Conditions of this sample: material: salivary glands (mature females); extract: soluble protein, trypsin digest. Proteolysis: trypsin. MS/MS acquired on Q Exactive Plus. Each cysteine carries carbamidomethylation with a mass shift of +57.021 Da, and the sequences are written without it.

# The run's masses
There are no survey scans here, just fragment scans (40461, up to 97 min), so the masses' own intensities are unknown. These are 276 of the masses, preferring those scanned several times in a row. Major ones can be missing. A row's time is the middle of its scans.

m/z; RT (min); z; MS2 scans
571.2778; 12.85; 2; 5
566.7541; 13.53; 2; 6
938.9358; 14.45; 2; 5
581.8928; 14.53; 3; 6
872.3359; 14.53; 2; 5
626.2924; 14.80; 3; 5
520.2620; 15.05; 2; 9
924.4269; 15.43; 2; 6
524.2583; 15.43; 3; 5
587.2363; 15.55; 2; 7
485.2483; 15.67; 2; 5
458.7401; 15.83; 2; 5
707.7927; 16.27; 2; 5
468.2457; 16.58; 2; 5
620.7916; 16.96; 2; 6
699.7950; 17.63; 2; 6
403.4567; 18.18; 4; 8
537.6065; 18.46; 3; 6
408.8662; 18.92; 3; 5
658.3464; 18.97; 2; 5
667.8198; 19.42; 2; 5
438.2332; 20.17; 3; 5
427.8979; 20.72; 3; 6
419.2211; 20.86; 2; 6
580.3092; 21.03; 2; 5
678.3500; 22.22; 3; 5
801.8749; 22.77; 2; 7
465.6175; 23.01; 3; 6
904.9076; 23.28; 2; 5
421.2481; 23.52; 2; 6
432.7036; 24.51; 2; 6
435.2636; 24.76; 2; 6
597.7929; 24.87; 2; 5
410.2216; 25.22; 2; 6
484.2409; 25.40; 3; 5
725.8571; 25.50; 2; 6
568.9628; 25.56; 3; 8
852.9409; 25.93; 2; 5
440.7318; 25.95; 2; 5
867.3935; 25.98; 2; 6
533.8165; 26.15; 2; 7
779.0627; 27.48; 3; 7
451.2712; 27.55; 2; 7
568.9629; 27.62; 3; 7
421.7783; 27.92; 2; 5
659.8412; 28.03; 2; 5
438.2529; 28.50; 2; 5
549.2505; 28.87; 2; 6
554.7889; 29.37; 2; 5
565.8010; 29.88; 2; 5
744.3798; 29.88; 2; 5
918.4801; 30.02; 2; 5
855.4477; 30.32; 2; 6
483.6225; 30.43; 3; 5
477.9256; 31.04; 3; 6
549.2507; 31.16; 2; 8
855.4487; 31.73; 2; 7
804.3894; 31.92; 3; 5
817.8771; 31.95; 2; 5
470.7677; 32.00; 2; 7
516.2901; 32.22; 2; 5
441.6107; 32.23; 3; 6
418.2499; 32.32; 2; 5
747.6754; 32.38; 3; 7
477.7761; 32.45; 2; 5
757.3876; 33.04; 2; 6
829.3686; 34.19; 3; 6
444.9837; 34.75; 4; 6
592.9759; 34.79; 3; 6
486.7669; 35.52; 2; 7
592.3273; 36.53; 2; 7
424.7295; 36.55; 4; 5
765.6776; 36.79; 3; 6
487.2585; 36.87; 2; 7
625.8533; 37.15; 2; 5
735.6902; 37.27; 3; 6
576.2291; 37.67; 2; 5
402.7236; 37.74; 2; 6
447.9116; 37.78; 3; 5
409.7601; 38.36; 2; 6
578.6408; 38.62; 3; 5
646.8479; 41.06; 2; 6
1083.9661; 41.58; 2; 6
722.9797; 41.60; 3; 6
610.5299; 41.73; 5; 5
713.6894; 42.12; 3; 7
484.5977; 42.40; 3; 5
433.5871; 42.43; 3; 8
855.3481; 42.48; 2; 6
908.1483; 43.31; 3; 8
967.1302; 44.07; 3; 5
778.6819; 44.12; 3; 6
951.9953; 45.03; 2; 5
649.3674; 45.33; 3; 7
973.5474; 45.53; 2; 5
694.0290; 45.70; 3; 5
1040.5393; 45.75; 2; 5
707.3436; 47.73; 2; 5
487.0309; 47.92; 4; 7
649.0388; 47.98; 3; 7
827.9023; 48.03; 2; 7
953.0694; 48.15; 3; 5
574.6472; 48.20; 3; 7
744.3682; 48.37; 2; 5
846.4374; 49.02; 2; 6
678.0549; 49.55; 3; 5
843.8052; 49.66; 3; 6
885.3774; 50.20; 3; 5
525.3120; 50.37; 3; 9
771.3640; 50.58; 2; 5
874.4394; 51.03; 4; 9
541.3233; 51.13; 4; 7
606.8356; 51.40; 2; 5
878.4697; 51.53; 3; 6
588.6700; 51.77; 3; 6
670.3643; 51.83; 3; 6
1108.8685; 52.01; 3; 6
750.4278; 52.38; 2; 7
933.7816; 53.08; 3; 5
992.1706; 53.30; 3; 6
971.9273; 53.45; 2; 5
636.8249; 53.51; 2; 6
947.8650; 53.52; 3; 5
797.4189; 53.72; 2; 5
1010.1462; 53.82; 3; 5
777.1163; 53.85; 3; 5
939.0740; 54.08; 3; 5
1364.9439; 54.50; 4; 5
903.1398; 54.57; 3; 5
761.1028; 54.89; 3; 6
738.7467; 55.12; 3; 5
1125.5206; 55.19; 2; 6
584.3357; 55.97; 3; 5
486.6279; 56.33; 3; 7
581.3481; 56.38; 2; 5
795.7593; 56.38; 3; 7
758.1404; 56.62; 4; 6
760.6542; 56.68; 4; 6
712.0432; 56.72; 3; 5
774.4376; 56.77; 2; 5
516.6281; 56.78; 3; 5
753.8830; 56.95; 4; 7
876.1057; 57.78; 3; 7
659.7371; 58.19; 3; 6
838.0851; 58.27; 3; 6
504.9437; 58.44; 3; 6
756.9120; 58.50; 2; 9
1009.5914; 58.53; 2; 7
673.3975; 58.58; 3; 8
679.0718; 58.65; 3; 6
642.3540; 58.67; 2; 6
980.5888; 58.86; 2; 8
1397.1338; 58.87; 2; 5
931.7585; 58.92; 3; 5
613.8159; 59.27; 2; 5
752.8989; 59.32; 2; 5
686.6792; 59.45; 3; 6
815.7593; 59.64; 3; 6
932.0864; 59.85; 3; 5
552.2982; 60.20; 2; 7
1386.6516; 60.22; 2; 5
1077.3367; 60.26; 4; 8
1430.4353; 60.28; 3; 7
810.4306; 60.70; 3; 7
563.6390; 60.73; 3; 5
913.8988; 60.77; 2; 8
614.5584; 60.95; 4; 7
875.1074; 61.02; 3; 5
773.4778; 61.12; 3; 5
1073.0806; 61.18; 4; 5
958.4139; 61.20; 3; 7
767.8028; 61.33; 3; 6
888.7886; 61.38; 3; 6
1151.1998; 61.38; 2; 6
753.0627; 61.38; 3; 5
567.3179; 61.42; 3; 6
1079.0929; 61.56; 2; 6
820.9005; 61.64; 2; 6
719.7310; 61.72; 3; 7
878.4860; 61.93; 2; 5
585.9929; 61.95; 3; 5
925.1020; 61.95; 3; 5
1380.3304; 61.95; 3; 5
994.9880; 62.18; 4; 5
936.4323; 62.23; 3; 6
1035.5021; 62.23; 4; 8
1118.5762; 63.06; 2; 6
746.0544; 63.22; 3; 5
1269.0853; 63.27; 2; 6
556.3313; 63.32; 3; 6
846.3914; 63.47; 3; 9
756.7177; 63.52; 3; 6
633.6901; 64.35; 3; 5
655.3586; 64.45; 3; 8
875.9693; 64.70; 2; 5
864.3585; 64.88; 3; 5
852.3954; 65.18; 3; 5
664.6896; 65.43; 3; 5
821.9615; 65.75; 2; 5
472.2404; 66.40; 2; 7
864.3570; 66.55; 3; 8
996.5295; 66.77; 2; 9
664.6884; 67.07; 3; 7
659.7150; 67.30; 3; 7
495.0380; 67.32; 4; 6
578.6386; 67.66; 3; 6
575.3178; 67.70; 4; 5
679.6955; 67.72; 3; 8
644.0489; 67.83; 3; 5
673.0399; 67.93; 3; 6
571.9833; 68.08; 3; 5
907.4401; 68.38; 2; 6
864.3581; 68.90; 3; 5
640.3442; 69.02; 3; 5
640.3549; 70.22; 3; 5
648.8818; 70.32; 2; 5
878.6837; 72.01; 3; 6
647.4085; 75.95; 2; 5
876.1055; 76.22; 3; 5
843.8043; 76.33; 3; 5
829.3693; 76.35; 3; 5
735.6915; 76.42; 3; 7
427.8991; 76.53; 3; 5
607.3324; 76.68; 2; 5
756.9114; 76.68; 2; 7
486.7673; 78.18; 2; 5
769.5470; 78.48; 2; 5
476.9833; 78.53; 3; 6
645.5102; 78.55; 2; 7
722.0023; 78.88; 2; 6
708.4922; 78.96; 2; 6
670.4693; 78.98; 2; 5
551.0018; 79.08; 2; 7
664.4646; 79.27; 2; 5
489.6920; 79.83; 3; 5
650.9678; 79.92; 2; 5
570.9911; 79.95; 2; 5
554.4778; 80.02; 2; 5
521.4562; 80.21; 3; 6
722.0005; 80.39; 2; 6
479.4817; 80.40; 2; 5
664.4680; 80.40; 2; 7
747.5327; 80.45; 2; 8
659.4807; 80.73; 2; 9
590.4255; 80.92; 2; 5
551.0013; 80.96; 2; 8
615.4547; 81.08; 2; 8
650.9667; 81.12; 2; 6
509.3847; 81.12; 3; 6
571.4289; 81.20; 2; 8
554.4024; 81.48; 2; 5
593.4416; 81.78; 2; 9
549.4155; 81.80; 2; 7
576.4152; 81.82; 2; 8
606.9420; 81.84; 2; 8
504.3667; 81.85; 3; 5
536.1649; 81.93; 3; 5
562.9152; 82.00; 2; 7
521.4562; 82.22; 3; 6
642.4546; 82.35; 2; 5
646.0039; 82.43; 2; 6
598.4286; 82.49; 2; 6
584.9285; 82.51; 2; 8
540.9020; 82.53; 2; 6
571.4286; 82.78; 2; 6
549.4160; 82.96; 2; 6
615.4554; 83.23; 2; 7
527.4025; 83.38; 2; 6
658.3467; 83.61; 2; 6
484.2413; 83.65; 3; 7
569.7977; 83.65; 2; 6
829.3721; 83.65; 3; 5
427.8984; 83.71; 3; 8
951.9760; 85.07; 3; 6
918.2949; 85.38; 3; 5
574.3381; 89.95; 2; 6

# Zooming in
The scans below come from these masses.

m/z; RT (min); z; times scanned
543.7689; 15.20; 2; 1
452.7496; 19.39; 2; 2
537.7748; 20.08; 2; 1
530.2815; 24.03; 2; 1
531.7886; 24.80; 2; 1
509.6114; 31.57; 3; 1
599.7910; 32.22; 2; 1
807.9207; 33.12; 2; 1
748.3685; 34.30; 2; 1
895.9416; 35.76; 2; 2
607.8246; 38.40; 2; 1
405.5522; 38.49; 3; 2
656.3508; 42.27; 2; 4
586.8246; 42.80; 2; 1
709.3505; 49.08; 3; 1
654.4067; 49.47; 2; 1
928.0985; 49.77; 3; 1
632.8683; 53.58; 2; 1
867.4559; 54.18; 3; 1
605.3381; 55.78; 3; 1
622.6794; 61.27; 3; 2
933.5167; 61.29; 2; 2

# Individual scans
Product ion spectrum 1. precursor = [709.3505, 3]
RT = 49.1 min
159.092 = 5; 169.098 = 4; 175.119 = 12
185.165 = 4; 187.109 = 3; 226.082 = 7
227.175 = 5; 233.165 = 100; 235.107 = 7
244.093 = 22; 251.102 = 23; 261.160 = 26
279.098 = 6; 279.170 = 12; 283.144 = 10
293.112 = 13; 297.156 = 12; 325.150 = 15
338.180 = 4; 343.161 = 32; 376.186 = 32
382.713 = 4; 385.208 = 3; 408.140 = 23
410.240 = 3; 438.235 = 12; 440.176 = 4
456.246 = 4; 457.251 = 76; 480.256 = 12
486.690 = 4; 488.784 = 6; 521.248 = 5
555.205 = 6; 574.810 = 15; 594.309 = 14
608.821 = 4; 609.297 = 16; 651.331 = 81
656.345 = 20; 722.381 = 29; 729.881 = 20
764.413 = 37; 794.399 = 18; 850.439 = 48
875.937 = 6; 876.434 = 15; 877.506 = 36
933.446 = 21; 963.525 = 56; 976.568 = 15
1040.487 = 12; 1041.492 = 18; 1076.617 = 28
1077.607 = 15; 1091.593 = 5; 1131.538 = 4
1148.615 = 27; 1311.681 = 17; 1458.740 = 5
Peak identities: y1 +R (175.119) | y4 +PGQ (457.251) | y5 +H (594.309) | y6 +G (651.331) | y7 +I (764.413) | y7++ (382.713) | y8 +L (877.506) | y9 +V (976.568) | y9++ (488.784) | y10 +D (1091.593) | y11 +G (1148.615) | y11++ (574.810) | y12 +Y (1311.681) | y12++ (656.345) | y13 +F (1458.740) | y13++ (729.881) | y14++ +E (794.399) | y15++ +Y (875.937) | y16++ +D (933.446) | b2 +FL (261.160) | b3 +D (376.186) | a2 (233.165) | internal LI (227.175) | internal DY-CO (251.102) | internal DY (279.098) | internal YE (293.112) | internal GDVL (385.208) | internal DYE (408.140) | internal DYEF (555.205)
Candidates:
#1 FLDYEFYGDVLIGHPGQR	0.99
Another precursor seems to contribute: ENVLLQLEAAYR, charge 2, m/z 709.89; its peaks: b2 (244.093) | y2 (338.180) | b3 (343.161) | b4 (456.246) | y4 (480.256) | y5 (609.297) | y6 (722.381) | y7 (850.439) | y8 (963.525) | y9 (1076.617)

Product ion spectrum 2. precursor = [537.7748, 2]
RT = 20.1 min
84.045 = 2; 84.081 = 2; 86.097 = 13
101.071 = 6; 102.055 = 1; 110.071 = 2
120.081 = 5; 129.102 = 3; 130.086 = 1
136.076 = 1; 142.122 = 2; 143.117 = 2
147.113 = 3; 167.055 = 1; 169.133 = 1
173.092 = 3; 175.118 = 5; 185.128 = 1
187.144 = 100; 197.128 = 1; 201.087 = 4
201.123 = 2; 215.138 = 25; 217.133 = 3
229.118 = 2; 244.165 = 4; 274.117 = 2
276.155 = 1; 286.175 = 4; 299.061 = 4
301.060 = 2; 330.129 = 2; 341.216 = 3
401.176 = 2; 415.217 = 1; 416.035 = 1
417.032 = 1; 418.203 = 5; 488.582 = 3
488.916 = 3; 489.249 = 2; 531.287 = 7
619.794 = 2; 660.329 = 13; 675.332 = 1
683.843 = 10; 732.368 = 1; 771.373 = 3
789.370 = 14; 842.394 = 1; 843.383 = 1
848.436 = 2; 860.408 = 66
Peak identities: y1 +R (175.118) | y3 +NE (418.203) | y4 +I (531.287) | y5 +E (660.329) | y6 +E (789.370) | y7 +A (860.408) | b2 +TI (215.138) | b3 +A (286.175) | b4 +E (415.217) | y3-NH3 (401.176) | y7-H2O (842.394) | y7-NH3 (843.383) | b2-H2O (197.128) | a2 (187.144) | internal AE-CO (173.092) | internal IA (185.128) | internal AE (201.087) | internal AEE (330.129) | Imm-E-H2O (84.045) | Imm-L/I (86.097) | Imm-E (102.055)
Candidates:
#1 TIAEEINER	0.99

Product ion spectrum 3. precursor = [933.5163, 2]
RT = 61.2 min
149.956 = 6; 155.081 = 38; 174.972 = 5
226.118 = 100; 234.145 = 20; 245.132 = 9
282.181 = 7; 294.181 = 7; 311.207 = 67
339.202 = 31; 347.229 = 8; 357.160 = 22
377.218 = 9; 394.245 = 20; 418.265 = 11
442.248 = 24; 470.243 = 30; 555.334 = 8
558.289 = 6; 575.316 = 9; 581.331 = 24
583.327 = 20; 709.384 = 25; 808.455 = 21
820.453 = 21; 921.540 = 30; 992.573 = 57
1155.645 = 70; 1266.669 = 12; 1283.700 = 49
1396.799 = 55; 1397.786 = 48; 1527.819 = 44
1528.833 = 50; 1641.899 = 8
Peak identities: y2 +SK (234.145) | y3 +L (347.229) | y4 +A (418.265) | y5 +Y (581.331) | y6 +Q (709.384) | y7 +V (808.455) | y8 +L (921.540) | y9 +A (992.573) | y10 +Y (1155.645) | y11 +Q (1283.700) | y13 +ML (1527.819) | b2 +GP (155.081) | b3 +A (226.118) | b4 +I (339.202) | b5 +M (470.243) | b6 +L (583.327) | y11-NH3 (1266.669) | a4 (311.207) | a5 (442.248) | a6 (555.334) | internal IM (245.132) | internal PAI (282.181) | y13 iso1 (1528.833)
Candidates:
#1 GPAIMLQYALVQYALSK	0.99

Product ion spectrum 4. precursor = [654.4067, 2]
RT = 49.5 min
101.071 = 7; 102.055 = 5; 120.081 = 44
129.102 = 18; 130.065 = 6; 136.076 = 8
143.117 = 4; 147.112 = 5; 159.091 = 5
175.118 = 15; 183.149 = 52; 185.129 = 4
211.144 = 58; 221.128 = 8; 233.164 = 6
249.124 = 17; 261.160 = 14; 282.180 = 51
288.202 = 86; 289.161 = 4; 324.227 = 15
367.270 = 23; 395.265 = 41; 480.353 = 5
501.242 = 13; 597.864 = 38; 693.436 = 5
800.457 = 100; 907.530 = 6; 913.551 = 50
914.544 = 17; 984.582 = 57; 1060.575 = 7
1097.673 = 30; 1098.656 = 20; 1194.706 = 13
Peak identities: y1 +R (175.118) | y2 +I (288.202) | y7 (800.457) | y8 +I (913.551) | y9 +A (984.582) | y10 +L (1097.673) | y11++ +P (597.864) | b2 +IP (211.144) | b3 +L (324.227) | b4 +A (395.265) | a2 (183.149) | a4 (367.270) | internal LA (185.129) | internal PLA (282.180) | Imm-Q (101.071)
Candidates:
#1 IPLAIGQIVDIR	0.99

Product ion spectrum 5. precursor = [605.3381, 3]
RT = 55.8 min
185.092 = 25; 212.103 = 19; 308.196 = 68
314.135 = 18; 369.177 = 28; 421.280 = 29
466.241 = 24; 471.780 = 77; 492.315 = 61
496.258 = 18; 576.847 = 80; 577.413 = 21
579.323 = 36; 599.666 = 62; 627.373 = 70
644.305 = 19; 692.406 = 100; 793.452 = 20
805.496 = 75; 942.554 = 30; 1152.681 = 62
Peak identities: y4 (466.241) | y5 +L (579.323) | y6 +L (692.406) | y7 +L (805.496) | y8 +H (942.554) | y8++ (471.780) | y10 +PL (1152.681) | y10++ (576.847) | y11++ +T (627.373) | b2-H2O (212.103) | b3-NH3 (314.135) | b6-H2O (644.305) | b9-H2O++ (496.258) | parent-NH3+++ (599.666)
Candidates:
#1 QTTMVTPLHLLLFGSR	0.90

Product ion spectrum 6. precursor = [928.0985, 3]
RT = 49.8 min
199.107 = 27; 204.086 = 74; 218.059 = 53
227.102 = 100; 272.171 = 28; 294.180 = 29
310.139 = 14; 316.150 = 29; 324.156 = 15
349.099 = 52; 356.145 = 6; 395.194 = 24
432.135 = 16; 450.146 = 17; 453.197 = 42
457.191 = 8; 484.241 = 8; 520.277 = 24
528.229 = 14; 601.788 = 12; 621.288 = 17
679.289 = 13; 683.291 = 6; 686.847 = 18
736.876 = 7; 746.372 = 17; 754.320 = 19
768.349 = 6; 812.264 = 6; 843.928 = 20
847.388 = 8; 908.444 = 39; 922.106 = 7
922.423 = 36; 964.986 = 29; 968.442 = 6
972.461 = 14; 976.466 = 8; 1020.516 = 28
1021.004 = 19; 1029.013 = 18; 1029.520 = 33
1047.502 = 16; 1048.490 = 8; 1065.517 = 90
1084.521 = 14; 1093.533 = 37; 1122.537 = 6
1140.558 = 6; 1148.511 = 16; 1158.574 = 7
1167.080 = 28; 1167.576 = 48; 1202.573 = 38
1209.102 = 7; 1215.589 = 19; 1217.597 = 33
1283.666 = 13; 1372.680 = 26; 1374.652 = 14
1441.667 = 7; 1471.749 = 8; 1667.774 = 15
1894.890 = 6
Peak identities: no assignments
Candidates: not identified

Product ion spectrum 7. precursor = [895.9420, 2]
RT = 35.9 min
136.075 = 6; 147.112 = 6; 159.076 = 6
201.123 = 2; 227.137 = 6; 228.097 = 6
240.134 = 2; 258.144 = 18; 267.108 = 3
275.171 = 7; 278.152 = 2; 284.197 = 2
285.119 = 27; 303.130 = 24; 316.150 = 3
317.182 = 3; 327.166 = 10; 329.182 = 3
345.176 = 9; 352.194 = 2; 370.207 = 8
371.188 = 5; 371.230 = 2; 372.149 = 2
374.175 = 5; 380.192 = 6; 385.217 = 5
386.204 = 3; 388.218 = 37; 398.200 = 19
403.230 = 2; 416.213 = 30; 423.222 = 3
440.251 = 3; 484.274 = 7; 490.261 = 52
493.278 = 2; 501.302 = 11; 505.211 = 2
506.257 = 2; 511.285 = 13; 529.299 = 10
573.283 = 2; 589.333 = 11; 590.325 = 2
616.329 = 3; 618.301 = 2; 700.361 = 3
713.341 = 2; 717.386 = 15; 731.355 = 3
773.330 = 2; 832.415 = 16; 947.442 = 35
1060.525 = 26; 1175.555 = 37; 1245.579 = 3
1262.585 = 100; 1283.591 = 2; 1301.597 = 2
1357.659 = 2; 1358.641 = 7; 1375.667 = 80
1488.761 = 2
Peak identities: no assignments
Candidates: not identified

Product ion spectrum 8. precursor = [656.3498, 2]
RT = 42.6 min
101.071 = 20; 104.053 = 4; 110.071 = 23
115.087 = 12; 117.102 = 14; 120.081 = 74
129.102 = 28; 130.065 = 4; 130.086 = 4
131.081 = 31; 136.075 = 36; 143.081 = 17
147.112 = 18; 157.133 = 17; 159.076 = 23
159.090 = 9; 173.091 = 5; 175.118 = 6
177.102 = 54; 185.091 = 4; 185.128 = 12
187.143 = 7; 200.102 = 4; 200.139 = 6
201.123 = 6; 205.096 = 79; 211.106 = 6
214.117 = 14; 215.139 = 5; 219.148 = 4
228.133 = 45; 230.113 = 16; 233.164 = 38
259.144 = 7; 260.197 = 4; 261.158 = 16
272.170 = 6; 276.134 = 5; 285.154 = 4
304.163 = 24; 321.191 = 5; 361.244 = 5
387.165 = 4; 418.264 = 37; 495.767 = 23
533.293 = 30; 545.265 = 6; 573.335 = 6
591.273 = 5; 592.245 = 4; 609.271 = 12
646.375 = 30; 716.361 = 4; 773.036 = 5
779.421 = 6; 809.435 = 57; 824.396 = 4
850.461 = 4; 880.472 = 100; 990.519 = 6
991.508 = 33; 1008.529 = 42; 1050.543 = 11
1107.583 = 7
Peak identities: no assignments
Candidates: unknown

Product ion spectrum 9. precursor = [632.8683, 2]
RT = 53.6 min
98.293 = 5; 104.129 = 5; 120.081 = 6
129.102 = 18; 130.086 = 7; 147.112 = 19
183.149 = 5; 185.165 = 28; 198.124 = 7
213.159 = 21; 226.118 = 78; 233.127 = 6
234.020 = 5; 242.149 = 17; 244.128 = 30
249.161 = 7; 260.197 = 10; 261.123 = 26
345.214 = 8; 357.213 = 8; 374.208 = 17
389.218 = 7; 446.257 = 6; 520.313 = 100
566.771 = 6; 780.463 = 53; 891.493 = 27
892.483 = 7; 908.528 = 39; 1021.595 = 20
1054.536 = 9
Peak identities: y1 +K (147.112) | y2 +I (260.197) | y4 +PY (520.313) | y6 +FL (780.463) | y7 +Q (908.528) | y8 +L (1021.595) | b3 +GSV (244.128) | b4 +L (357.213) | y1-H2O (129.102) | y1-NH3 (130.086) | y7-NH3 (891.493) | y7-NH3++ (446.257) | b3-H2O (226.118) | internal VL-CO (185.165) | internal VL (213.159) | internal PY-CO (233.127) | internal LQ (242.149) | internal PY (261.123) | internal LPY (374.208) | internal LQF (389.218) | Imm-F (120.081)
Candidates:
#1 GSVLQFLPYIK	0.99

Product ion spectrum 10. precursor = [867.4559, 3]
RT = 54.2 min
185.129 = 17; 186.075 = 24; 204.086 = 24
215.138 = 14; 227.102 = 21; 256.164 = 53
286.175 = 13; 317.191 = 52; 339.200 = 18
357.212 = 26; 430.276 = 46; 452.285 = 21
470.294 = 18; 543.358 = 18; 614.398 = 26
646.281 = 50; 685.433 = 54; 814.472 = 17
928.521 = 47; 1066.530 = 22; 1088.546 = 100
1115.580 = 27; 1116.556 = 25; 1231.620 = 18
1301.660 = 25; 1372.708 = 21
Peak identities: y3 +AAR (317.191) | y4 +I (430.276) | y5 +L (543.358) | y6 +A (614.398) | y7 +A (685.433) | y8 +E (814.472) | y9 +N (928.521) | y10 +C (1088.546) | y12 +NV (1301.660) | y13 +A (1372.708) | y22++ (1116.556) | b2 +LA (185.129) | b3 +A (256.164) | b5 +LT (470.294) | b12 (1115.580) | b5-H2O (452.285) | internal LT (215.138) | internal ALT (286.175) | internal AALT (357.212)
Candidates:
#1 LAALTPGFTGADIANVCNEAALIAAR	0.99

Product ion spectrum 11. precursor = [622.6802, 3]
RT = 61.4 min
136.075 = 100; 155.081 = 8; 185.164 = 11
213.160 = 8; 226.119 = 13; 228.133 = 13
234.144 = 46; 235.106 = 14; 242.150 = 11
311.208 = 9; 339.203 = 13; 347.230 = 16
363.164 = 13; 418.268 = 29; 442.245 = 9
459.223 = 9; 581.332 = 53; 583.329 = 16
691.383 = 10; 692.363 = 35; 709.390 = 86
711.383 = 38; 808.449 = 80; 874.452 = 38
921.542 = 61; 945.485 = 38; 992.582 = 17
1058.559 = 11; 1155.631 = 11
Same neutral mass as scan 3, at another charge and at about the same time. Recurring here: scan 3's y3, y4, y5, y6, y7, y8, y9 and y10.
Peak identities: y2 +SK (234.144) | y3 +L (347.230) | y4 +A (418.268) | y5 +Y (581.332) | y6 +Q (709.390) | y7 +V (808.449) | y8 +L (921.542) | y9 +A (992.582) | y10 +Y (1155.631) | b2 +GP (155.081) | b3 +A (226.119) | b4 +I (339.203) | b6 +ML (583.329) | b7 +Q (711.383) | b8 +Y (874.452) | b9 +A (945.485) | b10 +L (1058.559) | y6-H2O (691.383) | y6-NH3 (692.363) | a4 (311.208) | internal LV-CO (185.164) | internal LV (213.160) | internal VQ (228.133) | internal YA (235.106) | internal LQ (242.150) | internal QYA (363.164) | Imm-Y (136.075)
Candidates:
#1 GPAIMLQYALVQYALSK	0.99

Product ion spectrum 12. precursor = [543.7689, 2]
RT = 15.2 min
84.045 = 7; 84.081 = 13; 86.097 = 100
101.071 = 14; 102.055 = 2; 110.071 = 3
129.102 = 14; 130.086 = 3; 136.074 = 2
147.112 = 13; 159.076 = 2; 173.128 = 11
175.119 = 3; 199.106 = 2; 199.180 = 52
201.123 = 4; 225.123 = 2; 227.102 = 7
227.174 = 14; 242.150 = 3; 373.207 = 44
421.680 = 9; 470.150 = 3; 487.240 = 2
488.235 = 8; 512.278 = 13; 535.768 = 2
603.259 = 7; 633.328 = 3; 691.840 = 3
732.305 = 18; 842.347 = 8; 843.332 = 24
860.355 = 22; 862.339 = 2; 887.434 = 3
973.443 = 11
Peak identities: y1 +K (147.112) | y3 +PE (373.207) | y4 +D (488.235) | y5 +D (603.259) | y6 +E (732.305) | y7 +Q (860.355) | y8 +L (973.443) | b2 +IL (227.174) | y1-H2O (129.102) | y1-NH3 (130.086) | y7-H2O (842.347) | y7-NH3 (843.332) | y7-H2O++ (421.680) | a2 (199.180) | internal PE-CO (199.106) | internal PE (227.102) | internal LQ (242.150) | Imm-E-H2O (84.045) | Imm-K-NH3 (84.081) | Imm-L/I (86.097) | Imm-Q (101.071) | Imm-E (102.055)
Candidates:
#1 ILQEDDPEK	0.99

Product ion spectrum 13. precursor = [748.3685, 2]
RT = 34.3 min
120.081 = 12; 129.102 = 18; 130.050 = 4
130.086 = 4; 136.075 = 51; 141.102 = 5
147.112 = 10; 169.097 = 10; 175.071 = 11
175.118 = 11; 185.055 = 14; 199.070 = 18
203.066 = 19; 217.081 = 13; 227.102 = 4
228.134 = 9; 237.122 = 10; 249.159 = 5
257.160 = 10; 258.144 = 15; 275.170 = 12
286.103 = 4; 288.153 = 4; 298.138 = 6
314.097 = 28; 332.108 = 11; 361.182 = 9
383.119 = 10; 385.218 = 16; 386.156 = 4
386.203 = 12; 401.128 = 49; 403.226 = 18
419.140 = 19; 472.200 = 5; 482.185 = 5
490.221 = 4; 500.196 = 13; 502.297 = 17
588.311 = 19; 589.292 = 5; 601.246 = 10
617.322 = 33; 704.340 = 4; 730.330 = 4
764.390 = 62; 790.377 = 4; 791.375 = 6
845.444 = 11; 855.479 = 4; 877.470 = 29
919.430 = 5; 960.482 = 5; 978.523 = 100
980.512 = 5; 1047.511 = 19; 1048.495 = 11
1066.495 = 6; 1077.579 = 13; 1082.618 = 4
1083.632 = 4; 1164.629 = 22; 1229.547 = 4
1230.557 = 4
Peak identities: y1 +K (147.112) | y2 +Q (275.170) | y3 +Q (403.226) | y4 +V (502.297) | y5 +D (617.322) | y6 +F (764.390) | y7 +L (877.470) | y8 +T (978.523) | y10 +SV (1164.629) | b2 +DS (203.066) | b3 +E (332.108) | b4 +S (419.140) | y1-H2O (129.102) | y1-NH3 (130.086) | y2-H2O (257.160) | y2-NH3 (258.144) | y3-H2O (385.218) | y3-NH3 (386.203) | b2-H2O (185.055) | b3-H2O (314.097) | b4-H2O (401.128) | b5-H2O (500.196) | b6-H2O (601.246) | a2 (175.071) | internal SE-H2O (199.070) | internal SE (217.081) | internal VQ (228.134) | internal SVT (288.153) | Imm-F (120.081)
Candidates:
#1 DSESVTLFDVQQK	0.99

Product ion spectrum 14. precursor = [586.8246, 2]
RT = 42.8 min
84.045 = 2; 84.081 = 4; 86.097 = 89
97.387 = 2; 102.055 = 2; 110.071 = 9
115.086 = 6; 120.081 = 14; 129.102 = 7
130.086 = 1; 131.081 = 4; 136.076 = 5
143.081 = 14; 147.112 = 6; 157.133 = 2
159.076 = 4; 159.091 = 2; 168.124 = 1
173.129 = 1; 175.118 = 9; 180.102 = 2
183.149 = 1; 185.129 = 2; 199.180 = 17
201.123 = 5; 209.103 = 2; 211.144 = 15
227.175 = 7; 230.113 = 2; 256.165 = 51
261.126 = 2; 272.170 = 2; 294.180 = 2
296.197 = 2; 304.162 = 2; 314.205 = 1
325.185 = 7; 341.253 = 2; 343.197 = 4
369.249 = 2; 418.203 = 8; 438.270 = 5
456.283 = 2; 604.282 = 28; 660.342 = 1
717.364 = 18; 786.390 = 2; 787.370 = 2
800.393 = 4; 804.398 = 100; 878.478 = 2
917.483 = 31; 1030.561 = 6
Peak identities: y1 +R (175.118) | y2 +E (304.162) | y3 +N (418.203) | y4 +W (604.282) | y5 +L (717.364) | y6 +S (804.398) | y7 +I (917.483) | y8 +L (1030.561) | b2 +AA (143.081) | b3 +L (256.165) | b4 +I (369.249) | b5 +S (456.283) | y6-H2O (786.390) | y6-NH3 (787.370) | b5-H2O (438.270) | a2 (115.086) | a4 (341.253) | internal AL-CO (157.133) | internal IS-CO (173.129) | internal AL (185.129) | internal LI-CO (199.180) | internal IS (201.123) | internal LI (227.175) | internal LIS-H2O (296.197) | internal LIS (314.205) | Imm-E-H2O (84.045) | Imm-L/I (86.097) | Imm-E (102.055) | Imm-W (159.091)
Candidates:
#1 AALISLWNER	0.99

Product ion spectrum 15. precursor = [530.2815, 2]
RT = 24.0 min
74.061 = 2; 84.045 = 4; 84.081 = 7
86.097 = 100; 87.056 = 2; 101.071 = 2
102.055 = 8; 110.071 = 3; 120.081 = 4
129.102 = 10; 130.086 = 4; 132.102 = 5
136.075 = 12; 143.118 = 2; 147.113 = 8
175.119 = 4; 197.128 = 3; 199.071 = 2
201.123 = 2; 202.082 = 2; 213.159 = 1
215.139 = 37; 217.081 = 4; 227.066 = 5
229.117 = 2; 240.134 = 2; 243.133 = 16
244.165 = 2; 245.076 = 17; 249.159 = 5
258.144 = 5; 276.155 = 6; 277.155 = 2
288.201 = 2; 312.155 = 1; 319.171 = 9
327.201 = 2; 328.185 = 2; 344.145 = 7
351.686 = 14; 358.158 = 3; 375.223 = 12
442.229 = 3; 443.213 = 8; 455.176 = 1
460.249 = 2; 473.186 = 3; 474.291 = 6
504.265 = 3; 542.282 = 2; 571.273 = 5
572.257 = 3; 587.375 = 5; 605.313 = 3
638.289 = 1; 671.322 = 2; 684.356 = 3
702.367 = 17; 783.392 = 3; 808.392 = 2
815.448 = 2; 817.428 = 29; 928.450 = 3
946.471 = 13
Peak identities: y1 +K (147.113) | y2 +E (276.155) | y3 +V (375.223) | y4 +V (474.291) | y5 +L (587.375) | y7 +DD (817.428) | y8 +E (946.471) | b2 +LE (243.133) | b3 +D (358.158) | b4 +D (473.186) | y1-H2O (129.102) | y1-NH3 (130.086) | y2-H2O (258.144) | b4-H2O (455.176) | a2 (215.139) | internal DL-CO (201.123) | internal LV (213.159) | internal ED-CO (217.081) | internal ED-H2O (227.066) | internal DL (229.117) | internal ED (245.076) | internal DLV (328.185) | internal DDL (344.145) | internal DDLV (443.213) | Imm-E-H2O (84.045) | Imm-K-NH3 (84.081) | Imm-L/I (86.097) | Imm-E (102.055)
Candidates:
#1 LEDDLVVEK	0.99

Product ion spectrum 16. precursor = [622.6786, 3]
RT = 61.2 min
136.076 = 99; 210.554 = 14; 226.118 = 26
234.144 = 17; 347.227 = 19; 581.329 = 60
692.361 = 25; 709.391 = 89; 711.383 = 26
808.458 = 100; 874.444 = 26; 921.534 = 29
Same neutral mass as scan 3, at another charge and at about the same time. Shared peaks include that scan's b3, y2, y3, y5, y6, y7 and y8.
Peak identities: y2 +SK (234.144) | y3 +L (347.227) | y5 +YA (581.329) | y6 +Q (709.391) | y7 +V (808.458) | y8 +L (921.534) | b3 +GPA (226.118) | b7 (711.383) | b8 +Y (874.444) | y6-NH3 (692.361) | Imm-Y (136.076)
Candidates:
#1 GPAIMLQYALVQYALSK	0.99

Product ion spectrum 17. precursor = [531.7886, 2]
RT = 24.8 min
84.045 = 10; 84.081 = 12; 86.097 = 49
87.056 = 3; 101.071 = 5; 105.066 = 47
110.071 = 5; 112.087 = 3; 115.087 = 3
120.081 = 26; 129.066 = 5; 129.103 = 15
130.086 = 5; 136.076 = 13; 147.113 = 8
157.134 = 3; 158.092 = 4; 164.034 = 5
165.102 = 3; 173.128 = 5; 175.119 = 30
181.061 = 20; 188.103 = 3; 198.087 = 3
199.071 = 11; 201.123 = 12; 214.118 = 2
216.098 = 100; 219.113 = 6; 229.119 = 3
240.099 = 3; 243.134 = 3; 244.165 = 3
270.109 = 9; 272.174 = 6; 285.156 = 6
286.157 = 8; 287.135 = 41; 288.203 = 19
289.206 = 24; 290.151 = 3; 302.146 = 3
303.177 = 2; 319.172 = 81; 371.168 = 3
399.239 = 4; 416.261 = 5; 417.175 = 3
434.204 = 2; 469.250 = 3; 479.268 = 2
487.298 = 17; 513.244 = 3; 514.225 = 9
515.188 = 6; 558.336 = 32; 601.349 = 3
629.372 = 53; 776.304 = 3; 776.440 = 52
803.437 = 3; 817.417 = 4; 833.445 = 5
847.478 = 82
Peak identities: y1 +R (175.119) | y2 +Q (303.177) | y3 +L (416.261) | y4 +A (487.298) | y5 +A (558.336) | y6 +A (629.372) | y7 +F (776.440) | y8 +A (847.478) | b2 +SQ (216.098) | b3 +A (287.135) | b4 +F (434.204) | y1-NH3 (158.092) | y3-NH3 (399.239) | b2-H2O (198.087) | b2-NH3 (199.071) | b3-NH3 (270.109) | b4-NH3 (417.175) | a2 (188.103) | internal AAA (214.118) | internal AF (219.113) | internal AFA (290.151) | Imm-Q-NH3 (84.045) | Imm-L/I (86.097) | Imm-Q (101.071) | Imm-R-NH3 (112.087) | Imm-F (120.081)
Candidates:
#1 SQAFAAALQR	0.99

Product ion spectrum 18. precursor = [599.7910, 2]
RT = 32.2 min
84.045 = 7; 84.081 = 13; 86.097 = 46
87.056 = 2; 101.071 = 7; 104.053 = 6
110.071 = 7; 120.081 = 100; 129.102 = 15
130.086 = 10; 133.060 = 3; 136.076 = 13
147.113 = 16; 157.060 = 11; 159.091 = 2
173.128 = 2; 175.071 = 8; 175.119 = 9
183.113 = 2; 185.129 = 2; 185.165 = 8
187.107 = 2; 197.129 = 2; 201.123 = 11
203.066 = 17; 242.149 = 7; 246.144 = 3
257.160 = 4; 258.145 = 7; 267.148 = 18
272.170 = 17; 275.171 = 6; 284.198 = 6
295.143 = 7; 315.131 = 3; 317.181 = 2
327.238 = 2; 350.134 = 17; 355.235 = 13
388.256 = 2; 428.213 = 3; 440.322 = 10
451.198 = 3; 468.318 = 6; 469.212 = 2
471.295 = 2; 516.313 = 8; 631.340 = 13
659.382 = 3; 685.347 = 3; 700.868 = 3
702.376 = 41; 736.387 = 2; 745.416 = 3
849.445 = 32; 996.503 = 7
Peak identities: y1 +K (147.113) | y2 +Q (275.171) | y3 +L (388.256) | y4 +Q (516.313) | y5 +D (631.340) | y6 +A (702.376) | y7 +F (849.445) | b2 +SD (203.066) | b3 +F (350.134) | y1-H2O (129.102) | y1-NH3 (130.086) | y2-H2O (257.160) | y2-NH3 (258.145) | y6-NH3 (685.347) | a2 (175.071) | internal QL (242.149) | internal FF-CO (267.148) | internal FF (295.143) | internal ADQ (315.131) | internal ADQL (428.213) | Imm-Q-NH3 (84.045) | Imm-K-NH3 (84.081) | Imm-L/I (86.097) | Imm-Q (101.071) | Imm-F (120.081)
Candidates:
#1 SDFFADQLQK	0.99

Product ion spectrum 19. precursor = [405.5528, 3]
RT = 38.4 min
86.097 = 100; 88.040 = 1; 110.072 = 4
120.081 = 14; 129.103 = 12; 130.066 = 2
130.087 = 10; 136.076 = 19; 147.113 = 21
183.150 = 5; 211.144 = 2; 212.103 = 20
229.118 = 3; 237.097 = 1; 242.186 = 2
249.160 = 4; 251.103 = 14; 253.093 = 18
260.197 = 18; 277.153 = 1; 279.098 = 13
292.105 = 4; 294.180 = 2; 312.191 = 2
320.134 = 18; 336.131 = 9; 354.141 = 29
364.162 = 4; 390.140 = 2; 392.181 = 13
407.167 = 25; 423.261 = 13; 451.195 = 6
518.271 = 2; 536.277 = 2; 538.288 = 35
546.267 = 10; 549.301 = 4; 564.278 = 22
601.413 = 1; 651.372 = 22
Peak identities: y1 +K (147.113) | y2 +L (260.197) | y3 +Y (423.261) | y4 +D (538.288) | y5 +L (651.372) | b2 +DH (253.093) | b3 +T (354.141) | b4 +P (451.195) | b5 +L (564.278) | y1-H2O (129.103) | y1-NH3 (130.087) | y2-H2O (242.186) | b3-H2O (336.131) | b5-H2O (546.267) | a1 (88.040) | internal PL-CO (183.150) | internal PL (211.144) | internal LD (229.118) | internal YL-CO (249.160) | internal DY-CO (251.103) | internal YL (277.153) | internal DY (279.098) | internal TPL-H2O (294.180) | internal TPL (312.191) | internal LDY (392.181) | Imm-L/I (86.097) | Imm-H (110.072) | Imm-Y (136.076)
Candidates:
#1 DHTPLLDYLK	0.99

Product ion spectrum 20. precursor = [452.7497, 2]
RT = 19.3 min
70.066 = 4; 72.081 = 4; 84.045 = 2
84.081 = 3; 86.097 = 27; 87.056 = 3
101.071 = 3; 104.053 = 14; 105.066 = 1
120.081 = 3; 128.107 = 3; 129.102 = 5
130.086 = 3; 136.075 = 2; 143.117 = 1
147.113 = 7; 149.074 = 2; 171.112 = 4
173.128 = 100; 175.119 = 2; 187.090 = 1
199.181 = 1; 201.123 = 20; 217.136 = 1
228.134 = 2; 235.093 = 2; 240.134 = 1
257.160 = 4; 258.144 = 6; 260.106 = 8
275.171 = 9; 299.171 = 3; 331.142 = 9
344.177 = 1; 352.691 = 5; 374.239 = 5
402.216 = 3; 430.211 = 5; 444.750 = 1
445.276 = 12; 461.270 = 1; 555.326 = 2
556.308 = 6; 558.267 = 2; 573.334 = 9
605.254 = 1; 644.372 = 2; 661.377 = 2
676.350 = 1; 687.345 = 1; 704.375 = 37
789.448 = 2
Peak identities: y1 +K (147.113) | y2 +Q (275.171) | y3 +V (374.239) | y4 +A (445.276) | y5 +Q (573.334) | y6 +M (704.375) | y6++ (352.691) | b2 +SI (201.123) | y1-H2O (129.102) | y1-NH3 (130.086) | y2-H2O (257.160) | y2-NH3 (258.144) | y5-NH3 (556.308) | y6-NH3 (687.345) | y6-NH3++ (344.177) | a2 (173.128) | internal AV-CO (143.117) | internal AV (171.112) | internal VQ (228.134) | internal MQ (260.106) | internal QAV (299.171) | internal MQA (331.142) | internal MQAV (430.211) | Imm-V (72.081) | Imm-Q-NH3 (84.045) | Imm-K-NH3 (84.081) | Imm-L/I (86.097) | Imm-Q (101.071) | Imm-M (104.053)
Candidates:
#1 SIMQAVQK	0.99

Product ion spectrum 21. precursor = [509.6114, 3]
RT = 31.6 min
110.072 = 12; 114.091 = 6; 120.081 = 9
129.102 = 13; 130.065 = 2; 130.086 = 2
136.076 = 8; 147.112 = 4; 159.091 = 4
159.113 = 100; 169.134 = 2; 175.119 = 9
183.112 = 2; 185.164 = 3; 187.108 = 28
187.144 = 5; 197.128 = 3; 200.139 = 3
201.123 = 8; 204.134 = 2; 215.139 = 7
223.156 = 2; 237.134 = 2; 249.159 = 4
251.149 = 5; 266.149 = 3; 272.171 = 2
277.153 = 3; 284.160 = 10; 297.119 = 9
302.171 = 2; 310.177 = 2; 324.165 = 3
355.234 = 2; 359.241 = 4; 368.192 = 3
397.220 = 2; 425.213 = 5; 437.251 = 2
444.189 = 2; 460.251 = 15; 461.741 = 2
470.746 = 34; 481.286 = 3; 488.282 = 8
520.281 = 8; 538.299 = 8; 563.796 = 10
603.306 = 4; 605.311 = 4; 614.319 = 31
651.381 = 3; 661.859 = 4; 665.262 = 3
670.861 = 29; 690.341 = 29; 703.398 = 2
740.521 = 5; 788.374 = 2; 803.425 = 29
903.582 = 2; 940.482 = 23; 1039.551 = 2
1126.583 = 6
Peak identities: y1 +R (175.119) | y3 +AL (359.241) | y4 +E (488.282) | y5 +D (603.306) | y6 +S (690.341) | y7 +L (803.425) | y8 +H (940.482) | y8++ (470.746) | y10 +SV (1126.583) | y10++ (563.796) | y11++ +T (614.319) | y12++ +I (670.861) | b2 +SV (187.108) | y8-H2O++ (461.741) | y11-H2O++ (605.311) | y12-H2O++ (661.859) | a2 (159.113) | internal LS-H2O (183.112) | internal IT-CO (187.144) | internal IT-H2O (197.128) | internal LS (201.123) | internal IT (215.139) | internal HL-CO (223.156) | internal VH (237.134) | internal HL (251.149) | internal ITS-H2O (284.160) | internal ITS (302.171) | internal SVH (324.165) | internal TSVH (425.213) | internal SVHL (437.251) | Imm-H (110.072)
Candidates:
#1 SVITSVHLSDEALR	0.99

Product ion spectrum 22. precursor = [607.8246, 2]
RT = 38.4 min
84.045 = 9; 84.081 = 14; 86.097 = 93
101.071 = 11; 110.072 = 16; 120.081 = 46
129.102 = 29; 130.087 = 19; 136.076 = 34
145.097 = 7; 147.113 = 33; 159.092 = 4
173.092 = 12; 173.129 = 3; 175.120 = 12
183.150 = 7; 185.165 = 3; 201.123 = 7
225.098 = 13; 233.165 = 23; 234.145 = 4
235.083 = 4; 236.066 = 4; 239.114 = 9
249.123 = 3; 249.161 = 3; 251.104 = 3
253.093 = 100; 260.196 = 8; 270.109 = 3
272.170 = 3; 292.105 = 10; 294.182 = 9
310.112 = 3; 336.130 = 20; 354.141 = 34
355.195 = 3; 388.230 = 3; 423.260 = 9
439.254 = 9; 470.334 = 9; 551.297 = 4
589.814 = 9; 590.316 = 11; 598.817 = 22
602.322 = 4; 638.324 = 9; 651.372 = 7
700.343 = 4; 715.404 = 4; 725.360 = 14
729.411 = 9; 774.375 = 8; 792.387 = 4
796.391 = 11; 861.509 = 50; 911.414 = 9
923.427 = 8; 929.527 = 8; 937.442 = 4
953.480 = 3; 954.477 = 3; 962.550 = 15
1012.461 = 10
Same neutral mass as scan 19, in a different charge state and at about the same time. The peaks in common include scan 19's b2, b3, y1, y2, y3 and y5.
Peak identities: y1 +K (147.113) | y2 +L (260.196) | y3 +Y (423.260) | y5 +LD (651.372) | y7 +PL (861.509) | y8 +T (962.550) | b2 +DH (253.093) | b3 +T (354.141) | b7 (792.387) | y1-H2O (129.102) | y1-NH3 (130.087) | b2-H2O (235.083) | b3-H2O (336.130) | b7-H2O (774.375) | b8-H2O (937.442) | a2 (225.098) | parent-H2O++ (598.817) | internal HT (239.114) | internal PLLD (439.254) | internal PLLDY (602.322) | internal PLLDYL (715.404) | Imm-K-NH3 (84.081) | Imm-L/I (86.097) | Imm-H (110.072) | Imm-Y (136.076)
Candidates:
#1 DHTPLLDYLK	0.99

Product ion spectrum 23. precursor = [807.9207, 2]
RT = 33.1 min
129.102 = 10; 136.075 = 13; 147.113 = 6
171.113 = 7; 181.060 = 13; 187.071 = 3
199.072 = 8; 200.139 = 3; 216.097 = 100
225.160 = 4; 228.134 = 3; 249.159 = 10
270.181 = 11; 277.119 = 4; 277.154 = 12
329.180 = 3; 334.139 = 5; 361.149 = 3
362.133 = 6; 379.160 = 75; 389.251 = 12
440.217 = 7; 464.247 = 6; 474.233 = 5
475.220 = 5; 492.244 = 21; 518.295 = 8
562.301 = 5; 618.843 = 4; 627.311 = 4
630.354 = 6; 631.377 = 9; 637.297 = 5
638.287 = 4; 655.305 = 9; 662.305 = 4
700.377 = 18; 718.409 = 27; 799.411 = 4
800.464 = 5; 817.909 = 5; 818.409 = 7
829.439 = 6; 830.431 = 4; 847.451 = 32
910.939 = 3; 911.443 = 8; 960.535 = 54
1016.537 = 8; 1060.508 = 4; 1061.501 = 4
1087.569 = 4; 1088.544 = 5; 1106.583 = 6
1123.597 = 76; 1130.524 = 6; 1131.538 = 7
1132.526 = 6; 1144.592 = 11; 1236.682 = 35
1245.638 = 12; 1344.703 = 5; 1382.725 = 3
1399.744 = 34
Peak identities: no assignments
Candidates: unknown
Seems to contain ions of: VAVVTGASEGIGEGIVR, charge 2, m/z 807.45; its peaks: b2 (171.113) | b3 (270.181) | y6 (630.354) | y8 (800.464) | y10 (1016.537) | y11 (1087.569) | y12 (1144.592) | y13 (1245.638)

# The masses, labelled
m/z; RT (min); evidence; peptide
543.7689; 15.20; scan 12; ILQEDDPEK
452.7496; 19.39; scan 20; SIMQAVQK
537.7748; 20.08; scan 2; TIAEEINER
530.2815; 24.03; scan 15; LEDDLVVEK
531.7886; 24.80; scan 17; SQAFAAALQR
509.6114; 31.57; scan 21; SVITSVHLSDEALR
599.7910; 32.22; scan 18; SDFFADQLQK
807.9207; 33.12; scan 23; unknown
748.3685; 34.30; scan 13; DSESVTLFDVQQK
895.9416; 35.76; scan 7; unknown
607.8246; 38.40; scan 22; DHTPLLDYLK
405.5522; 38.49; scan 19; DHTPLLDYLK
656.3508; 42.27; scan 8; unknown
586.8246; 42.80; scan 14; AALISLWNER
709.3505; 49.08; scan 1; FLDYEFYGDVLIGHPGQR
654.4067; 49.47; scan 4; IPLAIGQIVDIR
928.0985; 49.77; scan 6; unknown
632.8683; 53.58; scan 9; GSVLQFLPYIK
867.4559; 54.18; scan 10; LAALTPGFTGADIANVCNEAALIAAR
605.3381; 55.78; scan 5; QTTMVTPLHLLLFGSR
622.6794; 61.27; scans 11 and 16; GPAIMLQYALVQYALSK
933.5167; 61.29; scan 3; GPAIMLQYALVQYALSK